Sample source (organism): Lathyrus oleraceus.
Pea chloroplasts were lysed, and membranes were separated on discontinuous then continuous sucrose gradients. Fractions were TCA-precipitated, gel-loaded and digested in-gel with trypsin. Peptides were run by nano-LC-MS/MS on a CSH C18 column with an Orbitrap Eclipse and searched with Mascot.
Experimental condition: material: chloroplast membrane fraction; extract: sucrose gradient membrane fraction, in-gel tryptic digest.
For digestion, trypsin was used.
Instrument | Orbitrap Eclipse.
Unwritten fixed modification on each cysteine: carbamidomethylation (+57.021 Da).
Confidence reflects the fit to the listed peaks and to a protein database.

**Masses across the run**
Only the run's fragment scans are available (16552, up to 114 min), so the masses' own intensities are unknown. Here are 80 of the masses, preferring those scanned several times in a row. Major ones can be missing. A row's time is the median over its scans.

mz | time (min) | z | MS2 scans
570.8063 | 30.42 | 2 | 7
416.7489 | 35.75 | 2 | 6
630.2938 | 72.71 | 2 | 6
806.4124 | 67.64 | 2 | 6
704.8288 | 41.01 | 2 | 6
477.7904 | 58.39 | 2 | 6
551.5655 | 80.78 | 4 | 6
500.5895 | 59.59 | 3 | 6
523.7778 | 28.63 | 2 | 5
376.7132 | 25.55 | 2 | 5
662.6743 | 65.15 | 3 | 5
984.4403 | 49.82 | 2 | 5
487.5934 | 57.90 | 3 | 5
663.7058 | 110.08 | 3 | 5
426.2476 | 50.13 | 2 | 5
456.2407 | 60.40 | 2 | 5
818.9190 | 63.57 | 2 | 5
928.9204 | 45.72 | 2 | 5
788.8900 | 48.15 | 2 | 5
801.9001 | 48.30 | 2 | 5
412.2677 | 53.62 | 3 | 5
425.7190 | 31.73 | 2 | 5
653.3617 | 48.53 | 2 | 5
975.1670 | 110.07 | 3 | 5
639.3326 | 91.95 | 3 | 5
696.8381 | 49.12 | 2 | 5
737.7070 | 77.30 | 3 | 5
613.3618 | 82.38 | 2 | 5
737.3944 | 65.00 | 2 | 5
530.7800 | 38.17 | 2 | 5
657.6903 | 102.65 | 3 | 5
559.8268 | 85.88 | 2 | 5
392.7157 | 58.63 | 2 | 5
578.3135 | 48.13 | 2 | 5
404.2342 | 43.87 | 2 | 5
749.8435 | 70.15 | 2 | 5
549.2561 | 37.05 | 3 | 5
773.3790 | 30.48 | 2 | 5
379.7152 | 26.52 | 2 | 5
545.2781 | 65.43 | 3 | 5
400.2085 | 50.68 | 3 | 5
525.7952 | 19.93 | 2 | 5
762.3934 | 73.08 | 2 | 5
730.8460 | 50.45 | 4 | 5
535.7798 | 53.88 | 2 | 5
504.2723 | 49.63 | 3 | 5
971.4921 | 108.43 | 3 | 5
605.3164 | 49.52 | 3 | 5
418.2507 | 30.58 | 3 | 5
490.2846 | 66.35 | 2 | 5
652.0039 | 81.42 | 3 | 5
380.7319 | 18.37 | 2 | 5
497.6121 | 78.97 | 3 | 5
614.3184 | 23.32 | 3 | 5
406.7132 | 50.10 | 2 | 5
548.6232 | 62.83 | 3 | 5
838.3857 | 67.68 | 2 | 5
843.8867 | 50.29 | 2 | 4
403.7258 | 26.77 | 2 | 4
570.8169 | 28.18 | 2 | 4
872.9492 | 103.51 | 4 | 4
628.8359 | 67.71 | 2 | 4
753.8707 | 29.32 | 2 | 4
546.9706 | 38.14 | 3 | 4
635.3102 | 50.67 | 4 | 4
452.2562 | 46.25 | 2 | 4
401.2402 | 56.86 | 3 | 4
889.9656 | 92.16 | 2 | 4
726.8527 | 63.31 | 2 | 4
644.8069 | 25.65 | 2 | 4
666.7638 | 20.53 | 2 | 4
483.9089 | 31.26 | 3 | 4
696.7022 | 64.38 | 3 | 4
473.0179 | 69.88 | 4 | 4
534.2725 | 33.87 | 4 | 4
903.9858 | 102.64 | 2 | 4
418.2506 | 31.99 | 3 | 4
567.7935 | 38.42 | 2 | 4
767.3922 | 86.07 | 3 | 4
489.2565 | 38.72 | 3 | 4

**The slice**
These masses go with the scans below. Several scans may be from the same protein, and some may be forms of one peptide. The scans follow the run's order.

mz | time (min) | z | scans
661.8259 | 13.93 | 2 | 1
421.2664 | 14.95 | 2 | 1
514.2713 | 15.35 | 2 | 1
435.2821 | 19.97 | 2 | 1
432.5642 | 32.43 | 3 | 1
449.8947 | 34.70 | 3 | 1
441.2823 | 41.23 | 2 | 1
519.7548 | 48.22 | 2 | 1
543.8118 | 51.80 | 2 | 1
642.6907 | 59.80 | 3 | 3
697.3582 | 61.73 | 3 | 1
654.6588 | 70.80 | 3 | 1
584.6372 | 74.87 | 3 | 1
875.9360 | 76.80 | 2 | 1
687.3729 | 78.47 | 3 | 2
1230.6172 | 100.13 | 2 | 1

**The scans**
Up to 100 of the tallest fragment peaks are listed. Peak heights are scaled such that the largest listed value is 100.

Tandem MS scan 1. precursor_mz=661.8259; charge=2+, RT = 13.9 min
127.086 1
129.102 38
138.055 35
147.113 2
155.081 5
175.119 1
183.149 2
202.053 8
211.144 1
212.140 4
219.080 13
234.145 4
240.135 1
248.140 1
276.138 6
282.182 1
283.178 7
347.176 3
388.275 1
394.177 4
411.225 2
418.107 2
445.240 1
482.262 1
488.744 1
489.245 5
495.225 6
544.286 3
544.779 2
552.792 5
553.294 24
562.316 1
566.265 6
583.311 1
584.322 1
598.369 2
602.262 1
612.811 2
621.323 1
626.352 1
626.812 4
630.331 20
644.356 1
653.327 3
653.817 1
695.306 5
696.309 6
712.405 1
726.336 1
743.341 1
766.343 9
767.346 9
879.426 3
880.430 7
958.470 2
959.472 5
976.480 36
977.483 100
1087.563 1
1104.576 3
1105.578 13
Possible sequences:
1. AM[+15.9949]KPLAEATCSK (confidence 99%)
Peaks accounted for:
129.102: y(1)-H2O
976.480: y(9)
219.080: b(2)
766.343: y(7)
283.178: b(3)-CH4SO
566.265: y(5)
495.225: y(4)
695.306: y(6)
552.792: y(10) 2+
155.081: b(2)-CH4SO
394.177: y(3)
234.145: y(2)
879.426: y(8)
347.176: b(3)
1104.576: y(10)
958.470: y(9)-H2O
411.225: int PLAE
147.113: y(1)
488.744: y(9) 2+
282.182: int PLA
482.262: int PLAEA
583.311: int PLAEAT

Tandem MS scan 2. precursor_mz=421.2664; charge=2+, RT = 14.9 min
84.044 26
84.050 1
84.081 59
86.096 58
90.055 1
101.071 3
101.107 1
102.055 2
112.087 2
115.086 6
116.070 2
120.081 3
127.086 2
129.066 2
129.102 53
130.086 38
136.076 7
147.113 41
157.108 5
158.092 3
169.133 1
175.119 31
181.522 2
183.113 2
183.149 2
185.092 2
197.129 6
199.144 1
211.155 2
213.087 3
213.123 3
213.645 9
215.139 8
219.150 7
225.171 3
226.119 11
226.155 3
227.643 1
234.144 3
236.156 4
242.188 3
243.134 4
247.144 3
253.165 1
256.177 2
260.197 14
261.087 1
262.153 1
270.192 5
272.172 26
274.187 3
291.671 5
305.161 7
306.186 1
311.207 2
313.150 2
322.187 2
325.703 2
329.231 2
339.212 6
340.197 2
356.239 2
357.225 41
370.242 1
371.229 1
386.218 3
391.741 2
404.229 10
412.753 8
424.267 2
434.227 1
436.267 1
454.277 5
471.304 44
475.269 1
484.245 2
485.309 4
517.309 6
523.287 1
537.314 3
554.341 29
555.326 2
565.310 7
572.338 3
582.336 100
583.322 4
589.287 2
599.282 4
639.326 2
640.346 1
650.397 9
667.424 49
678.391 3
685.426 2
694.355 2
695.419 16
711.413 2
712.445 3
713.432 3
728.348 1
Possible sequences: no confident match

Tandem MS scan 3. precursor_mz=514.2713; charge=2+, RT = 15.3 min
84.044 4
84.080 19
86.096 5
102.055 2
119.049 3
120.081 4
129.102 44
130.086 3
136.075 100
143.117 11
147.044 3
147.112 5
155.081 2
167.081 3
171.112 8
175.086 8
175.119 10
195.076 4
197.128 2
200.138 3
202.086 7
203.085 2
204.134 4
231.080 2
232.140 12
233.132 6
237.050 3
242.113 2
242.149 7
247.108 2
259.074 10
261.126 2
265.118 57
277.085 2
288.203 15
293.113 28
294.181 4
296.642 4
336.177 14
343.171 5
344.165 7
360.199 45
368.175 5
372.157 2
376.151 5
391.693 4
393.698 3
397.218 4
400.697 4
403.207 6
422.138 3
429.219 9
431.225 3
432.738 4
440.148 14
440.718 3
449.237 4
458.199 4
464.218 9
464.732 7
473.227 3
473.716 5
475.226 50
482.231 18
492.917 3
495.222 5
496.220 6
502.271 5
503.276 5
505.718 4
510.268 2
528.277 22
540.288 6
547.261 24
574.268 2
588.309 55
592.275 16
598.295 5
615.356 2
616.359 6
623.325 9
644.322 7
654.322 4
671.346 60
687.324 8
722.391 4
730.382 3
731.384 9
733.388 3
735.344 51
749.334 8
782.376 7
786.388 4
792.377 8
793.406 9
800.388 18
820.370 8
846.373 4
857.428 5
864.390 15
Possible sequences:
1. VAAVM[+15.9949]HDLR (confidence 90%)
Peaks accounted for:
288.203: y(2)
143.117: a(2)
175.119: y(1)
429.219: y(7) 2+
623.325: y(5)-CH4SO
687.324: y(5)
171.112: b(2)
464.732: y(8) 2+
344.165: y(5) 2+
242.149: b(3)
540.288: y(4)
86.096: immonium L/I
857.428: y(7)
786.388: y(6)
397.218: y(7)-CH4SO 2+
722.391: y(6)-CH4SO
432.738: y(8)-CH4SO 2+
393.698: y(6) 2+
Another precursor seems to contribute: YEM[+15.9949]IDQGR/2 at m/z 514.23, with y(2) 232.140, b(2) 293.113, y(3) 360.199, b(3) 440.148, y(4) 475.226, y(5) 588.309, y(6) 735.344, y(7) 864.390

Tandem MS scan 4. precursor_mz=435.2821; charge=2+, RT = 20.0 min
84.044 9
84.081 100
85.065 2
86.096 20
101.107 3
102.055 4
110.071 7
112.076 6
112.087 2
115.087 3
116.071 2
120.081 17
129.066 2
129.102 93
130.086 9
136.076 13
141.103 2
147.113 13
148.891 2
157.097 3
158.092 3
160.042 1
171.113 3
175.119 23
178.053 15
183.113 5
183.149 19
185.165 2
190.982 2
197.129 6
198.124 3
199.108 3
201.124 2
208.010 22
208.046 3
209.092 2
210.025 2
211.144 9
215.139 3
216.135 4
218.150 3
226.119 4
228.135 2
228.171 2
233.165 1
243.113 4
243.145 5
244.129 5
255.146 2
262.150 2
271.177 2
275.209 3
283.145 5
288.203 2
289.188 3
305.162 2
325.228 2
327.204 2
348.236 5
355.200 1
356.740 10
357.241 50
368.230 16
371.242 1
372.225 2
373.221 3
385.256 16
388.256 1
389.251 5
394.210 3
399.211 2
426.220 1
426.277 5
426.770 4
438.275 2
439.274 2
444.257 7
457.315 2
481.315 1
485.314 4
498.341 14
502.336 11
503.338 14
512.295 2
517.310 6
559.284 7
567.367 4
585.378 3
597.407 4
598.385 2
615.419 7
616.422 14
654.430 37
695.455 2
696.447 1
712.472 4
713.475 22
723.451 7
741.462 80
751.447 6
Possible sequences:
1. KSGVIPLR (confidence 99%)
Peaks accounted for:
84.081: immonium K-NH3
741.462: y(7)
654.430: y(6)
175.119: y(1)
86.096: immonium L/I
385.256: y(3)
368.230: y(3)-NH3
498.341: y(4)
723.451: y(7)-H2O
244.129: int SGV
426.277: precursor-H2O 2+
597.407: y(5)
485.314: b(5)
226.119: int SGV-H2O
216.135: b(2)
426.770: precursor-NH3 2+
101.107: a(1)
199.108: b(2)-NH3
198.124: b(2)-H2O
158.092: y(1)-NH3
112.087: immonium R-NH3
255.146: b(3)-H2O
372.225: b(4)
457.315: a(5)
271.177: y(2)-NH3
288.203: y(2)
481.315: y(4)-NH3
355.200: b(4)-NH3

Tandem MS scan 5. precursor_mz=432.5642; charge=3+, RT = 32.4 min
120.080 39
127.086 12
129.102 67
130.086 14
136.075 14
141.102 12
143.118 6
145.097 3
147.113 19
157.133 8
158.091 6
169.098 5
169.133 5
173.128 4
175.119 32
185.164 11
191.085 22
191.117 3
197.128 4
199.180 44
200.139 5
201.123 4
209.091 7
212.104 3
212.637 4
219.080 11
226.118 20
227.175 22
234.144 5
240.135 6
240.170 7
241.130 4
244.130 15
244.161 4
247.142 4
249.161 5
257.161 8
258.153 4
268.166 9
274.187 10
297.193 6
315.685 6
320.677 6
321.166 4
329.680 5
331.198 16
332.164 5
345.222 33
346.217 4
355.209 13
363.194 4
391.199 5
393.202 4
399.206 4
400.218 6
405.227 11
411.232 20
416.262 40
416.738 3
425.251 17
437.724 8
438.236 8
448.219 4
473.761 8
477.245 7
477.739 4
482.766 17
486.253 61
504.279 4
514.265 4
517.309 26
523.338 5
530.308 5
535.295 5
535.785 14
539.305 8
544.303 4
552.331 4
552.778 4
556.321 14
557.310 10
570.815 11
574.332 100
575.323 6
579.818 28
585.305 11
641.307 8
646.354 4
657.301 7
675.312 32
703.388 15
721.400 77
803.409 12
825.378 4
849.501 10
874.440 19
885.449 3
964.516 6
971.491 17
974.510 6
Possible sequences:
1. M[+15.9949]AIDKFGTAAVR (confidence 99%)
Peaks accounted for:
574.332: y(6)
721.400: y(7)
416.262: y(4)
120.080: immonium F
345.222: y(3)
175.119: y(1)
517.309: y(5)
191.085: a(2)
411.232: precursor-CH4SO 3+
425.251: y(8) 2+
482.766: y(9) 2+
703.388: y(7)-H2O
244.130: int DK
556.321: y(6)-H2O
219.080: b(2)
849.501: y(8)
274.187: y(2)
557.310: y(6)-NH3
268.166: b(3)-CH4SO
539.305: y(10) 2+
473.761: y(9)-H2O 2+
257.161: y(2)-NH3
964.516: y(9)
158.091: y(1)-NH3
391.199: int DKF
332.164: b(3)
448.219: int DKFG
504.279: int IDKF
552.778: b(11)-NH3 2+
416.738: y(8)-NH3 2+

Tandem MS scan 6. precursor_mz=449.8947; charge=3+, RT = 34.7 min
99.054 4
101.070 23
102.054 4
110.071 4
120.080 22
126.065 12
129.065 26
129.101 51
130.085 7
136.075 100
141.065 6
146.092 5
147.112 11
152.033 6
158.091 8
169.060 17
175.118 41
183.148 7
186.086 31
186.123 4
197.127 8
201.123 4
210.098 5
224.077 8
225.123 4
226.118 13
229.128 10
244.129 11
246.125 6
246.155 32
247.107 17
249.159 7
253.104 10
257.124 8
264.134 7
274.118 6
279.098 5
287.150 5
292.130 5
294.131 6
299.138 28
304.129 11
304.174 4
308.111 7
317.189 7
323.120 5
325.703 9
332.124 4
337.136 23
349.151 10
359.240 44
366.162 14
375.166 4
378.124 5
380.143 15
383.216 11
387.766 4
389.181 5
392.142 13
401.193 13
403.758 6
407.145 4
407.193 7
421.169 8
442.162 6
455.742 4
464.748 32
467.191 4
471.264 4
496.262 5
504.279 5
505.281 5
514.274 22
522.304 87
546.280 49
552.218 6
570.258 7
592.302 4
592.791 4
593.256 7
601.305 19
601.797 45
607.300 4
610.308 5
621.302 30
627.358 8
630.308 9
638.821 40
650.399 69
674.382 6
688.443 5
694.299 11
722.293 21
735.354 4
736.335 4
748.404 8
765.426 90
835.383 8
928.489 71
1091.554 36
Possible sequences:
1. AGQYYDKYIAR (confidence 99%)
Peaks accounted for:
136.075: immonium Y
765.426: y(6)
522.304: y(4)
928.489: y(7)
650.399: y(5)
546.280: y(8) 2+
601.797: y(9)-NH3 2+
359.240: y(3)
175.118: y(1)
638.821: y(10) 2+
1091.554: y(8)
464.748: y(7) 2+
246.155: y(2)
186.086: int GQ
129.065: b(2)
101.070: a(2)
601.305: y(9)-H2O 2+
244.129: int DK
383.216: y(6) 2+
229.128: a(3)
349.151: int GQY
325.703: y(5) 2+
630.308: y(10)-NH3 2+
257.124: b(3)
748.404: y(6)-NH3
158.091: y(1)-NH3
570.258: int YYDK
264.134: int QY-CO
407.193: int YDK
317.189: y(5)-NH3 2+
442.162: int YYD
505.281: y(4)-NH3
610.308: y(9) 2+
279.098: int YD
292.130: int QY
455.742: y(7)-H2O 2+

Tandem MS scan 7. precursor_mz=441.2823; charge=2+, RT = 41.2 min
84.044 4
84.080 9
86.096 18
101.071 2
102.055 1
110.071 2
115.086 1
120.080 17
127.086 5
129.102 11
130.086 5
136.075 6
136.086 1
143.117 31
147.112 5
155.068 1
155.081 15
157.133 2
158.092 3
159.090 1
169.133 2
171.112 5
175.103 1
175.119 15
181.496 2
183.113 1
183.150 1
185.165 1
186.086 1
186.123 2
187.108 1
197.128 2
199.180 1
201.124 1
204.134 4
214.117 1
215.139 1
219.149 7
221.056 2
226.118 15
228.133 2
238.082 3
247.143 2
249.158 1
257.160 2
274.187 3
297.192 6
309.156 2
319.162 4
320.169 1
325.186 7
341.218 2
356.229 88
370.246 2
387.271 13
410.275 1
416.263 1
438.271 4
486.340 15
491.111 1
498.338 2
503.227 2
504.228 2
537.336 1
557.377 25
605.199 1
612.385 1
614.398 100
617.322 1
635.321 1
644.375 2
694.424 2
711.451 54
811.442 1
Possible sequences:
1. AVPGAVLVR (confidence 99%)
Peaks accounted for:
614.398: y(6)
356.229: y(7) 2+
711.451: y(7)
143.117: a(2)
557.377: y(5)
86.096: immonium L/I
486.340: y(4)
226.118: int PGA
155.081: int PG
175.119: y(1)
387.271: y(3)
325.186: b(4)
297.192: a(4)
171.112: b(2)
127.086: int PG-CO
438.271: int PGAVL
274.187: y(2)
158.092: y(1)-NH3
257.160: y(2)-NH3
694.424: y(7)-NH3
341.218: int GAVL
197.128: int VP
228.133: int GAV
370.246: y(3)-NH3
169.133: int VP-CO
537.336: int PGAVLV

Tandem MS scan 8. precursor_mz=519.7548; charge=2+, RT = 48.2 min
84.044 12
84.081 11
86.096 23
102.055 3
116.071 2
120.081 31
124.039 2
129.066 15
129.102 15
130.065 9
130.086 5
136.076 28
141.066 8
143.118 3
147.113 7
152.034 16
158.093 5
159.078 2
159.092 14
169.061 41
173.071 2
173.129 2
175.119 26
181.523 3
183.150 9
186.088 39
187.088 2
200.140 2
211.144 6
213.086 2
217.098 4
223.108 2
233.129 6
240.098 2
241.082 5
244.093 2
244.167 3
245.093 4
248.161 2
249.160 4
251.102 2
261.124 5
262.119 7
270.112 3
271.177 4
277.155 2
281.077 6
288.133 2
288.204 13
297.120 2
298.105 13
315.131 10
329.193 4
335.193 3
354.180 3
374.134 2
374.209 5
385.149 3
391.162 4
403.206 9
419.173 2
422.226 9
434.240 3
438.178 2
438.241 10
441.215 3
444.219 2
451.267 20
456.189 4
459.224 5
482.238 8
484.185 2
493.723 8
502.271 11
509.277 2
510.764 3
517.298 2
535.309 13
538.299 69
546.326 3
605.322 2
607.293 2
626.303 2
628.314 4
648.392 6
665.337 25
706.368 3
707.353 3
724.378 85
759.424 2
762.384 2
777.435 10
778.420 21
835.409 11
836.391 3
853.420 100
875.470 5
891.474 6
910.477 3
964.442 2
Possible sequences:
1. GQEWSYLR (confidence 99%)
Peaks accounted for:
853.420: y(6)
724.378: y(5)
538.299: y(4)
169.061: b(2)-NH3
186.088: b(2)
136.076: immonium Y
175.119: y(1)
86.096: immonium L/I
451.267: y(3)
159.092: immonium W
288.204: y(2)
298.105: b(3)-NH3
84.044: immonium E-H2O
835.409: y(6)-H2O
315.131: b(3)
482.238: y(7)-H2O 2+
158.093: a(2)
271.177: y(2)-NH3
249.160: int YL-CO
707.353: y(5)-NH3
434.240: y(3)-NH3
836.391: y(6)-NH3
354.180: y(5)-NH3 2+
706.368: y(5)-H2O
102.055: immonium E
223.108: int SY-CO
251.102: int SY
277.155: int YL
297.120: b(3)-H2O
484.185: b(4)-NH3

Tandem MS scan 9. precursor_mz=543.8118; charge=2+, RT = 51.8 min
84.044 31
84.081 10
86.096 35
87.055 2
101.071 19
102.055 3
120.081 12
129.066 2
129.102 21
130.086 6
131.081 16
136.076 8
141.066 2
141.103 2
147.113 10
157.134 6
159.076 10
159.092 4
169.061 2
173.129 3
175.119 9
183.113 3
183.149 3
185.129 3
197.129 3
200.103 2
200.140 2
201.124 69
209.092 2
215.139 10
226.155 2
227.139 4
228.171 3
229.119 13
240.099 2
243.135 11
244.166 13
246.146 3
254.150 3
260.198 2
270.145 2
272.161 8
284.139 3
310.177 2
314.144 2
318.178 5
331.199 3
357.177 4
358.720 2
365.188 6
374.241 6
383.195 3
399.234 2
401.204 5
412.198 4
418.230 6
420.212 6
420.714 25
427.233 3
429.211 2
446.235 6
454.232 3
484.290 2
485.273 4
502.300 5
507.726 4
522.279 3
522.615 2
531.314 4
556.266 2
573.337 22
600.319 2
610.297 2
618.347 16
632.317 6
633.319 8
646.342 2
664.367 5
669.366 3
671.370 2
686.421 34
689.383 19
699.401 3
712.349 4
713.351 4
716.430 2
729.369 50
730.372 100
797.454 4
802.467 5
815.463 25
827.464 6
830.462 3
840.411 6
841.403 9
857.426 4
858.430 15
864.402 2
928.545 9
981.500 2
Possible sequences:
1. SALELAQNIK (confidence 99%)
Peaks accounted for:
86.096: immonium L/I
686.421: y(6)
84.044: immonium E-H2O
815.463: y(7)
573.337: y(5)
129.102: y(1)-H2O
101.071: immonium Q
131.081: a(2)
244.166: a(3)
147.113: y(1)
84.081: immonium K-NH3
159.076: b(2)
928.545: y(8)
272.161: b(3)
374.241: y(3)
130.086: y(1)-NH3
502.300: y(4)
401.204: b(4)
797.454: y(7)-H2O
485.273: y(4)-NH3
102.055: immonium E
383.195: b(4)-H2O
427.233: int LAQN
254.150: b(3)-H2O
314.144: int AQN
141.066: b(2)-H2O
399.234: y(7)-H2O 2+
484.290: y(4)-H2O
87.055: immonium N
260.198: y(2)

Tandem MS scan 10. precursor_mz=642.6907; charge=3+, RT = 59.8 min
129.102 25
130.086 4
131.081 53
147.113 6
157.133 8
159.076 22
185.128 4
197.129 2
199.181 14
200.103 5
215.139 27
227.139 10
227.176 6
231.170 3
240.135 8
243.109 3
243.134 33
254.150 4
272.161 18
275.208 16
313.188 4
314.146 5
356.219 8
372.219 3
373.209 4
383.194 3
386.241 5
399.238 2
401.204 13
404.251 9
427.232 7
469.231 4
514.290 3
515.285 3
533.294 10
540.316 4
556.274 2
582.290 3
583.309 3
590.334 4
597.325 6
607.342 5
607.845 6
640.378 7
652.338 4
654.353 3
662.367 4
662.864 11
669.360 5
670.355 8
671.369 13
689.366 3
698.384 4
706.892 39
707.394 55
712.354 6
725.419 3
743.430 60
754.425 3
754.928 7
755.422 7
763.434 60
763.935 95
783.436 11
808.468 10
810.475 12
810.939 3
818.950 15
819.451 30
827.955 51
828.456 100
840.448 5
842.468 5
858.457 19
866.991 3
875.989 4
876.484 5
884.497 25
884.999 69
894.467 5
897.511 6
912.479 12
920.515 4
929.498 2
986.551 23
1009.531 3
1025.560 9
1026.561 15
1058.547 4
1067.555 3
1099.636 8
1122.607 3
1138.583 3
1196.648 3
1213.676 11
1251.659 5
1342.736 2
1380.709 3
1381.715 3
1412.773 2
Relative to scan 9, this peptide measures about 839.44 Da heavier. Shared peaks include that scan's b(2), b(3), b(4) and y(1). Shifted by that mass: that scan's y(2) to 1099.636 (y(9) here), y(3) to 1213.676 (y(10) here), y(5) to 1412.773 (y(12) here).
Possible sequences:
1. SALELAQNIKDPIEEKK (confidence 99%)
Peaks accounted for:
828.456: y(14) 2+ M+1
763.935: y(13) 2+ M+1
743.430: y(6)
763.434: y(13) 2+
707.394: y(12) 2+ M+1
131.081: a(2)
827.955: y(14) 2+
706.892: y(12) 2+
243.134: int LE
819.451: y(14)-H2O 2+ M+1
215.139: int LE-CO
129.102: y(1)-H2O
884.497: y(15) 2+
986.551: y(8)
159.076: b(2)
858.457: y(7)
272.161: b(3)
275.208: y(2)
818.950: y(14)-H2O 2+
401.204: b(4)
671.369: y(11) 2+
662.864: y(11)-NH3 2+
1213.676: y(10)
533.294: y(4)
404.251: y(3)
1099.636: y(9)
157.133: int AL-CO
356.219: int LEL
427.232: int LAQN
754.928: y(13)-NH3 2+
607.845: y(10) 2+ M+1
147.113: y(1)
597.325: int PIEEK
200.103: int AQ
840.448: y(7)-H2O
607.342: y(10) 2+
386.241: y(3)-H2O
876.484: y(15)-NH3 2+ M+1
314.146: int AQN
313.188: int LAQ
373.209: a(4)
662.367: y(11)-H2O 2+
130.086: y(1)-NH3
469.231: int PIEE
185.128: int AL
254.150: b(3)-H2O
875.989: y(15)-NH3 2+
698.384: y(12)-NH3 2+
383.194: b(4)-H2O
372.219: y(6) 2+
243.109: int QN
514.290: b(5)
515.285: y(4)-H2O
725.419: y(6)-H2O
1196.648: y(10)-NH3
754.425: y(13)-H2O 2+
1412.773: y(12)

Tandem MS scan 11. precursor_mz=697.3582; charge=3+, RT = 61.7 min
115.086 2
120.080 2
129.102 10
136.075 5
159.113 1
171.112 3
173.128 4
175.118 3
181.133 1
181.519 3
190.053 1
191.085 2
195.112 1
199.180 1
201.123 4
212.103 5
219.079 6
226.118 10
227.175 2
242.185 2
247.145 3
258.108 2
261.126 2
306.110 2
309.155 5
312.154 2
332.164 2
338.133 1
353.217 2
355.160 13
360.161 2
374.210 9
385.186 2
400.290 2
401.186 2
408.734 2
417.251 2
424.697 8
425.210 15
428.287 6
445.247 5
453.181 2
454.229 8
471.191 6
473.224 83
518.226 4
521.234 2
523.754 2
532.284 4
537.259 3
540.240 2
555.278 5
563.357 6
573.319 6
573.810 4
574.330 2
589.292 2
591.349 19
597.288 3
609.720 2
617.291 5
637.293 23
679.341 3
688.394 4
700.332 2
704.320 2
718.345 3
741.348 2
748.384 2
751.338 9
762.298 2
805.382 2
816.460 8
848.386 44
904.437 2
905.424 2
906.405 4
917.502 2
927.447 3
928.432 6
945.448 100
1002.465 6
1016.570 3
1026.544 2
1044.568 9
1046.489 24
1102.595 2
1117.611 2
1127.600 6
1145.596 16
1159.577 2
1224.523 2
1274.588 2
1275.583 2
Possible sequences:
1. KISVYPQEVTPPNPDSYR (confidence 99%)
Peaks accounted for:
945.448: y(8)
473.224: y(8) 2+
848.386: y(7)
1046.489: y(9)
637.293: y(5)
591.349: b(5)
425.210: y(3)
355.160: int PQE
226.118: int PQ
751.338: y(6)
1044.568: b(9)
816.460: b(7)
424.697: y(7) 2+
454.229: int PQEV
428.287: b(4)
1127.600: b(10)-H2O
573.319: b(10) 2+
563.357: a(5)
212.103: int PN
309.155: int PPN
136.075: immonium Y
555.278: int PQEVT
688.394: b(6)
518.226: int YPQE
201.123: int IS
173.128: int IS-CO
1016.570: a(9)
175.118: y(1)
1275.583: y(11) M+1
523.754: y(9) 2+
408.734: b(7) 2+
400.290: a(4)
1274.588: y(11)
741.348: y(13)-H2O 2+
574.330: b(5)-NH3
258.108: int QE
540.240: y(4)
521.234: int PPNPD
242.185: b(2)
195.112: int PP

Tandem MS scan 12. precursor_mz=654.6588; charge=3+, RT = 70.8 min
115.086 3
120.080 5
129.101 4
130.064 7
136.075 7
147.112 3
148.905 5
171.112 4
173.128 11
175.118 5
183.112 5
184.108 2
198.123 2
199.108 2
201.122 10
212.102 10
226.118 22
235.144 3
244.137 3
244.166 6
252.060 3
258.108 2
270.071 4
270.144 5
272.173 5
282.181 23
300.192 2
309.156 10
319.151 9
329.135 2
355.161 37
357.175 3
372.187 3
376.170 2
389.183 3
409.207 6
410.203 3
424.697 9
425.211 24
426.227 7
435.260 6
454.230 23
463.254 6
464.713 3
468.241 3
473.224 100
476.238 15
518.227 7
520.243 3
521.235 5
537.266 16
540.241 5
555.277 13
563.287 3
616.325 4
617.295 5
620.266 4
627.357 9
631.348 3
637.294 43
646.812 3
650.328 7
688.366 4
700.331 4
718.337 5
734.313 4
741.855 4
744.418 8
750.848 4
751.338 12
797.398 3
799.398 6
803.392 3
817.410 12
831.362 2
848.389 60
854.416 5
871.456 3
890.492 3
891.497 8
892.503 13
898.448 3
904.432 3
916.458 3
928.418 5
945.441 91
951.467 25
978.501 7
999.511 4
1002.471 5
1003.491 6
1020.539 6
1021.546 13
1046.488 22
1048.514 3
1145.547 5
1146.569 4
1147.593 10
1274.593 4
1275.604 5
Against scan 11, the neutral mass is about 128.10 Da lighter. Shared peaks include that scan's y(5), y(6), y(7), y(7) 2+, y(8), y(8) 2+, y(9) and y(11). Shifted by that mass: scan 11's b(4) to 300.192 (b(3) here), b(5) to 463.254 (b(4) here), b(7) to 688.366 (b(6) here).
Possible sequences:
1. ISVYPQEVTPPNPDSYR (confidence 99%)
Peaks accounted for:
473.224: y(8) 2+
945.441: y(8)
848.389: y(7)
637.294: y(5)
355.161: int PQE
425.211: y(3)
282.181: b(3)-H2O
454.230: int PQEV
226.118: int PQ
1046.488: y(9)
555.277: int PQEVT
751.338: y(6)
817.410: b(7)
173.128: a(2)
212.102: int PN
201.122: b(2)
309.156: int PPN
424.697: y(7) 2+
319.151: y(5) 2+
136.075: immonium Y
518.227: int YPQE
463.254: b(4)
799.398: b(7)-H2O
435.260: a(4)
175.118: y(1)
928.418: y(8)-NH3
540.241: y(4)
1275.604: y(11) M+1
183.112: b(2)-H2O
1145.547: y(10)
521.235: int PPNPD
741.855: y(13)-NH3 2+
1274.593: y(11)
688.366: b(6)
171.112: int TP-CO
620.266: y(5)-NH3
734.313: y(6)-NH3
999.511: b(9)-H2O
410.203: int TPPN
389.183: int YPQ
357.175: int QEV
464.713: y(8)-NH3 2+
258.108: int QE
199.108: int TP
300.192: b(3)
198.123: int PQ-CO
831.362: y(7)-NH3
376.170: y(6) 2+
184.108: int PN-CO

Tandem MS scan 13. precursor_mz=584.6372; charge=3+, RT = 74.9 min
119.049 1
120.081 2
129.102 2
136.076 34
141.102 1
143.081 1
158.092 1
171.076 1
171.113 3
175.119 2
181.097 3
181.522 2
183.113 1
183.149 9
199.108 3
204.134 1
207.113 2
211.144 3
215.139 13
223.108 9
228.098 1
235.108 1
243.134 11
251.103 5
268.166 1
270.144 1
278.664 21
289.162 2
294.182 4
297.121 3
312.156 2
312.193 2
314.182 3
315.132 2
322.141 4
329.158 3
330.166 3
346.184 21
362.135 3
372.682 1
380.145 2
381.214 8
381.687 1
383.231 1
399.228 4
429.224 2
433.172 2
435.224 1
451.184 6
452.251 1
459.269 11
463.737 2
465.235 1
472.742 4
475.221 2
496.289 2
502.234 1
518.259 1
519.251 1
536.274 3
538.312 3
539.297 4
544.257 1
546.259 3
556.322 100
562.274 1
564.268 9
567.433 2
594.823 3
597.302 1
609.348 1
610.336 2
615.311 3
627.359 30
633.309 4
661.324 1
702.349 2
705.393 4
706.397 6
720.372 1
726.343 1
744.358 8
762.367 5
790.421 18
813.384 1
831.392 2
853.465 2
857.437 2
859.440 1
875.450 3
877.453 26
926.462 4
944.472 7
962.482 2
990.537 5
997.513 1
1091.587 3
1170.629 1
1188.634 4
Possible sequences:
1. IESYAPTLSYAPIGGGR (confidence 99%)
Peaks accounted for:
556.322: y(6)
136.076: immonium Y
627.359: y(7)
877.453: y(9)
278.664: y(6) 2+
346.184: y(4)
790.421: y(8)
215.139: a(2)
459.269: y(5)
243.134: b(2)
564.268: b(5)
223.108: int SY-CO
183.149: int PI-CO
744.358: b(7)-H2O
944.472: b(9)-H2O
451.184: int ESYA
251.103: int SY
762.367: b(7)
990.537: y(10)
539.297: y(6)-NH3
1188.634: y(12)
322.141: int SYA
294.182: int PTL-H2O
536.274: a(5)
181.097: int PT-H2O
211.144: int PI
199.108: int PT
362.135: int ESY-H2O
314.182: y(7) 2+
330.166: b(3)
1091.587: y(11)
546.259: b(5)-H2O
875.450: b(8)
594.823: y(12) 2+
329.158: y(4)-NH3
171.113: int IG
962.482: b(9)
475.221: b(4)-H2O
312.156: b(3)-H2O
857.437: b(8)-H2O
312.193: int PTL
175.119: y(1)
207.113: int YA-CO
610.336: y(7)-NH3
380.145: int ESY
289.162: y(3)
270.144: int APT
435.224: int LSYA
158.092: y(1)-NH3
1170.629: y(12)-H2O
268.166: int PIG
661.324: b(6)
859.440: y(9)-H2O
235.108: int YA
465.235: int TLSY
383.231: int APTL

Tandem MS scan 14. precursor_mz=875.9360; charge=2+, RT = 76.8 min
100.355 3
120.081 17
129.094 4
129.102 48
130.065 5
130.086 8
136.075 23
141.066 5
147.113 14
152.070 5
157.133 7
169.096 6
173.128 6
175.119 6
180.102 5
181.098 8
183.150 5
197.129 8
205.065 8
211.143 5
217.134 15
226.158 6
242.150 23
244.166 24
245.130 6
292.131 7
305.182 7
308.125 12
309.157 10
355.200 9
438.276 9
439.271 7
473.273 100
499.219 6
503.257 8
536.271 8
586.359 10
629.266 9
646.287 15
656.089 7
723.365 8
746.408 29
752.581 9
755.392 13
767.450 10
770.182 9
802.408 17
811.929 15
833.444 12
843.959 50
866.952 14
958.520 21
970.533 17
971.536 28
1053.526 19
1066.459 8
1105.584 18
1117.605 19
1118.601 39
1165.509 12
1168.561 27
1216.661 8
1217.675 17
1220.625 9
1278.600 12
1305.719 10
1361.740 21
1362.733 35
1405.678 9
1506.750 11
Possible sequences:
1. FPTANDFGSEVIPASAK (confidence 99%)
Peaks accounted for:
473.273: y(5)
129.102: y(1)-H2O
958.520: y(10)
1105.584: y(11)
120.081: immonium F
802.408: y(16) 2+
217.134: a(2)
646.287: b(6)
147.113: y(1)
1278.600: b(12)
1165.509: b(11)
1506.750: y(15)
586.359: y(6)
1220.625: y(12)
629.266: b(6)-NH3
1405.678: y(14)
1066.459: b(10)
130.086: y(1)-NH3
292.131: int FGS
305.182: y(3)
499.219: int PTAND
245.130: b(2)

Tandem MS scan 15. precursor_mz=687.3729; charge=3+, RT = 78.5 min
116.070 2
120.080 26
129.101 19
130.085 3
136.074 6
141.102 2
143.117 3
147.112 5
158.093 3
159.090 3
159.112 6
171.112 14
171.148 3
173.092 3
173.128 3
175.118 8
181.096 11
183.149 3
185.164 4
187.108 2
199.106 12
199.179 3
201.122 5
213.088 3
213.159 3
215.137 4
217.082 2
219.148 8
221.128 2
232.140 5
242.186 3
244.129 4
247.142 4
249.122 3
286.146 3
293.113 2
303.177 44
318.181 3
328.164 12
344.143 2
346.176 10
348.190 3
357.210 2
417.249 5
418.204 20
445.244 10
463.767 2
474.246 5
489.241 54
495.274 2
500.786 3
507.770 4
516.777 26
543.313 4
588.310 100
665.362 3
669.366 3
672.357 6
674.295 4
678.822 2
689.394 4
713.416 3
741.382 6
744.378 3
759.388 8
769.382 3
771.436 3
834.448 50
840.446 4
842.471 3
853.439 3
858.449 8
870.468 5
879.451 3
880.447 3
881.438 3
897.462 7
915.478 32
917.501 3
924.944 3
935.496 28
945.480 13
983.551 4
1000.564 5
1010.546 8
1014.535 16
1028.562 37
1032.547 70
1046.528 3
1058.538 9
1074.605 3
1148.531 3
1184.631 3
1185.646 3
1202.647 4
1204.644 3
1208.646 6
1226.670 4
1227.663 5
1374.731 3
Possible sequences:
1. LKETAESVGLPTFVVADAGR (confidence 99%)
Peaks accounted for:
588.310: y(6)
1032.547: y(10)
489.241: y(5)
834.448: y(8)
303.177: y(3)
1028.562: b(10)
915.478: b(9)
935.496: y(9)
516.777: y(10) 2+
120.080: immonium F
418.204: y(4)
1014.535: y(10)-H2O
171.112: int GL
328.164: b(6)-NH3 2+
199.106: int PT
181.096: int PT-H2O
445.244: int PTFV
346.176: int PTF
759.388: b(7)
219.148: int FV-CO
858.449: b(8)
175.118: y(1)
1010.546: b(10)-H2O
897.462: b(9)-H2O
1208.646: b(12)-H2O
741.382: b(7)-H2O
672.357: b(6)
159.112: int SV-CO
1000.564: a(10)
1227.663: b(12) M+1
417.249: int FVVA
232.140: y(2)
870.468: b(17)-H2O 2+
1226.670: b(12)
247.142: int FV
840.446: b(8)-H2O
244.129: int SVG
1202.647: y(12)
507.770: y(10)-H2O 2+
543.313: b(5)
173.092: int TA
158.093: y(1)-NH3
1184.631: y(12)-H2O
242.186: b(2)
669.366: y(7)-H2O
249.122: int TF
143.117: int GL-CO
348.190: int TFV
221.128: int TF-CO
187.108: int SV
357.210: int SVGL
217.082: int ES

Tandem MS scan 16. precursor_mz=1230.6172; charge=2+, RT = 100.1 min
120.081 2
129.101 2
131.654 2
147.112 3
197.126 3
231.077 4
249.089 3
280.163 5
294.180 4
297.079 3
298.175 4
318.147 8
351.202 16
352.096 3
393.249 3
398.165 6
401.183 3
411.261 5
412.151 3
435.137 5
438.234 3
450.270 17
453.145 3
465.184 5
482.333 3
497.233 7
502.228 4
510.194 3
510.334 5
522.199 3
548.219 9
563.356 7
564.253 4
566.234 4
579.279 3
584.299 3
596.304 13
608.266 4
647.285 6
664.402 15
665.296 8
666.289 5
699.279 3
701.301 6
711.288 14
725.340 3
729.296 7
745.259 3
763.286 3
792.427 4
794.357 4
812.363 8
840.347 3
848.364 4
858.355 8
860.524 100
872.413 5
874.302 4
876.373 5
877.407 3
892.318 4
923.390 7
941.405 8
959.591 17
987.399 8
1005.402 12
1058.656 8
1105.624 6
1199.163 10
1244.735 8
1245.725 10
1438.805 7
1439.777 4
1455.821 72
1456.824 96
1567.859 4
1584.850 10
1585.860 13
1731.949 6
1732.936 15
Possible sequences:
1. LGM[+15.9949]M[+15.9949]TYFEPNGEVVPVTIVGFK (confidence 99%)
Peaks accounted for:
860.524: y(8)
1456.824: y(14) M+1
1455.821: y(14)
450.270: y(4)
959.591: y(9)
351.202: y(3)
664.402: y(6)
711.288: b(6)-H2O
596.304: int PNGEVV
1585.860: y(15) M+1
1005.402: b(8)
1584.850: y(15)
548.219: b(5)-H2O
941.405: b(8)-CH4SO
1058.656: y(10)
987.399: b(8)-H2O
858.355: b(7)-H2O
318.147: b(3)
812.363: b(7)-CH4SO
665.296: b(6)-CH4SO
1244.735: y(12)
497.233: int PNGEV
729.296: b(6)
563.356: y(5)
1438.805: y(14)-NH3
701.301: a(6)
1731.949: y(16)
398.165: int EPNG
876.373: b(7)
280.163: int PVT-H2O
411.261: int PVTI
465.184: b(4)
298.175: int PVT
566.234: b(5)
848.364: a(7)
294.180: y(2)
352.096: int GM[+15.9949]M[+15.9949]
401.183: b(4)-CH4SO
453.145: int GM[+15.9949]M[+15.9949]T
147.112: y(1)
197.126: int VP
249.089: int M[+15.9949]T
412.151: int M[+15.9949]TY
120.081: immonium F
129.101: y(1)-H2O

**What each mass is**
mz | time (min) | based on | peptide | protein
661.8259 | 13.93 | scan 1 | AM[+15.9949]KPLAEATCSK | AB hydrolase-1 domain-containing protein (A0A9D4WPN5)
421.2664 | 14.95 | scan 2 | unknown | -
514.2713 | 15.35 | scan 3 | VAAVM[+15.9949]HDLR | Major facilitator superfamily (MFS) profile domain-containing protein (A0A9D5BGL9)
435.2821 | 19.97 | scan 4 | KSGVIPLR | Large ribosomal subunit protein uL3c (A0A9D4WIS6)
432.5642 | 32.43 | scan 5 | M[+15.9949]AIDKFGTAAVR | AB hydrolase-1 domain-containing protein (A0A9D4WPN5)
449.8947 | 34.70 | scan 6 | AGQYYDKYIAR | Protein FLUORESCENT IN BLUE LIGHT, chloroplastic (A0A9D5AX20)
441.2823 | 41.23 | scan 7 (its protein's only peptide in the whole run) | AVPGAVLVR | Uncharacterized protein (A0A9D4Y4R5) (rests on one peptide)
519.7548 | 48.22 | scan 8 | GQEWSYLR | Omega-3 fatty acid desaturase (A0A9D4VX86)
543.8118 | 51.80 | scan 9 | SALELAQNIK | Protein FLUORESCENT IN BLUE LIGHT, chloroplastic (A0A9D5AX20)
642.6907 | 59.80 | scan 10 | SALELAQNIKDPIEEKK | Protein FLUORESCENT IN BLUE LIGHT, chloroplastic (A0A9D5AX20)
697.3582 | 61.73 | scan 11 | KISVYPQEVTPPNPDSYR | Large ribosomal subunit protein bL27c (A0A9D5AM20)
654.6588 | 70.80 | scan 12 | ISVYPQEVTPPNPDSYR | Large ribosomal subunit protein bL27c (A0A9D5AM20)
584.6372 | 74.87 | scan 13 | IESYAPTLSYAPIGGGR | Protein FLUORESCENT IN BLUE LIGHT, chloroplastic (A0A9D5AX20)
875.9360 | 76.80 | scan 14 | FPTANDFGSEVIPASAK | Glucose-1-phosphate adenylyltransferase (A0A9D5AJT3)
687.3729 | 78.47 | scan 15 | LKETAESVGLPTFVVADAGR | peptidyl-tRNA hydrolase (A0A9D5ACT9)
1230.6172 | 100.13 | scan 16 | LGM[+15.9949]M[+15.9949]TYFEPNGEVVPVTIVGFK | Large ribosomal subunit protein uL3c (A0A9D4WIS6)

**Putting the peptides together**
- Scans 1 and 5: 2 peptides of AB hydrolase-1 domain-containing protein (KIW84_052192, A0A9D4WPN5). These scans cover residues 141-152 and 321-332 of its 462 residues.
- Scans 4 and 16: 2 peptides of Large ribosomal subunit protein uL3c (KIW84_050024, A0A9D4WIS6). These scans cover residues 69-90 and 131-138 of its 277 residues.
- Scans 6, 9, 10 and 13: 4 peptides of Protein FLUORESCENT IN BLUE LIGHT, chloroplastic (KIW84_045689, A0A9D5AX20). These scans cover residues 156-172, 212-228 and 286-296 of its 300 residues.
- Scans 11 and 12: 2 peptides of Large ribosomal subunit protein bL27c (KIW84_056036, A0A9D5AM20). These scans cover residues 135-152 of its 198 residues.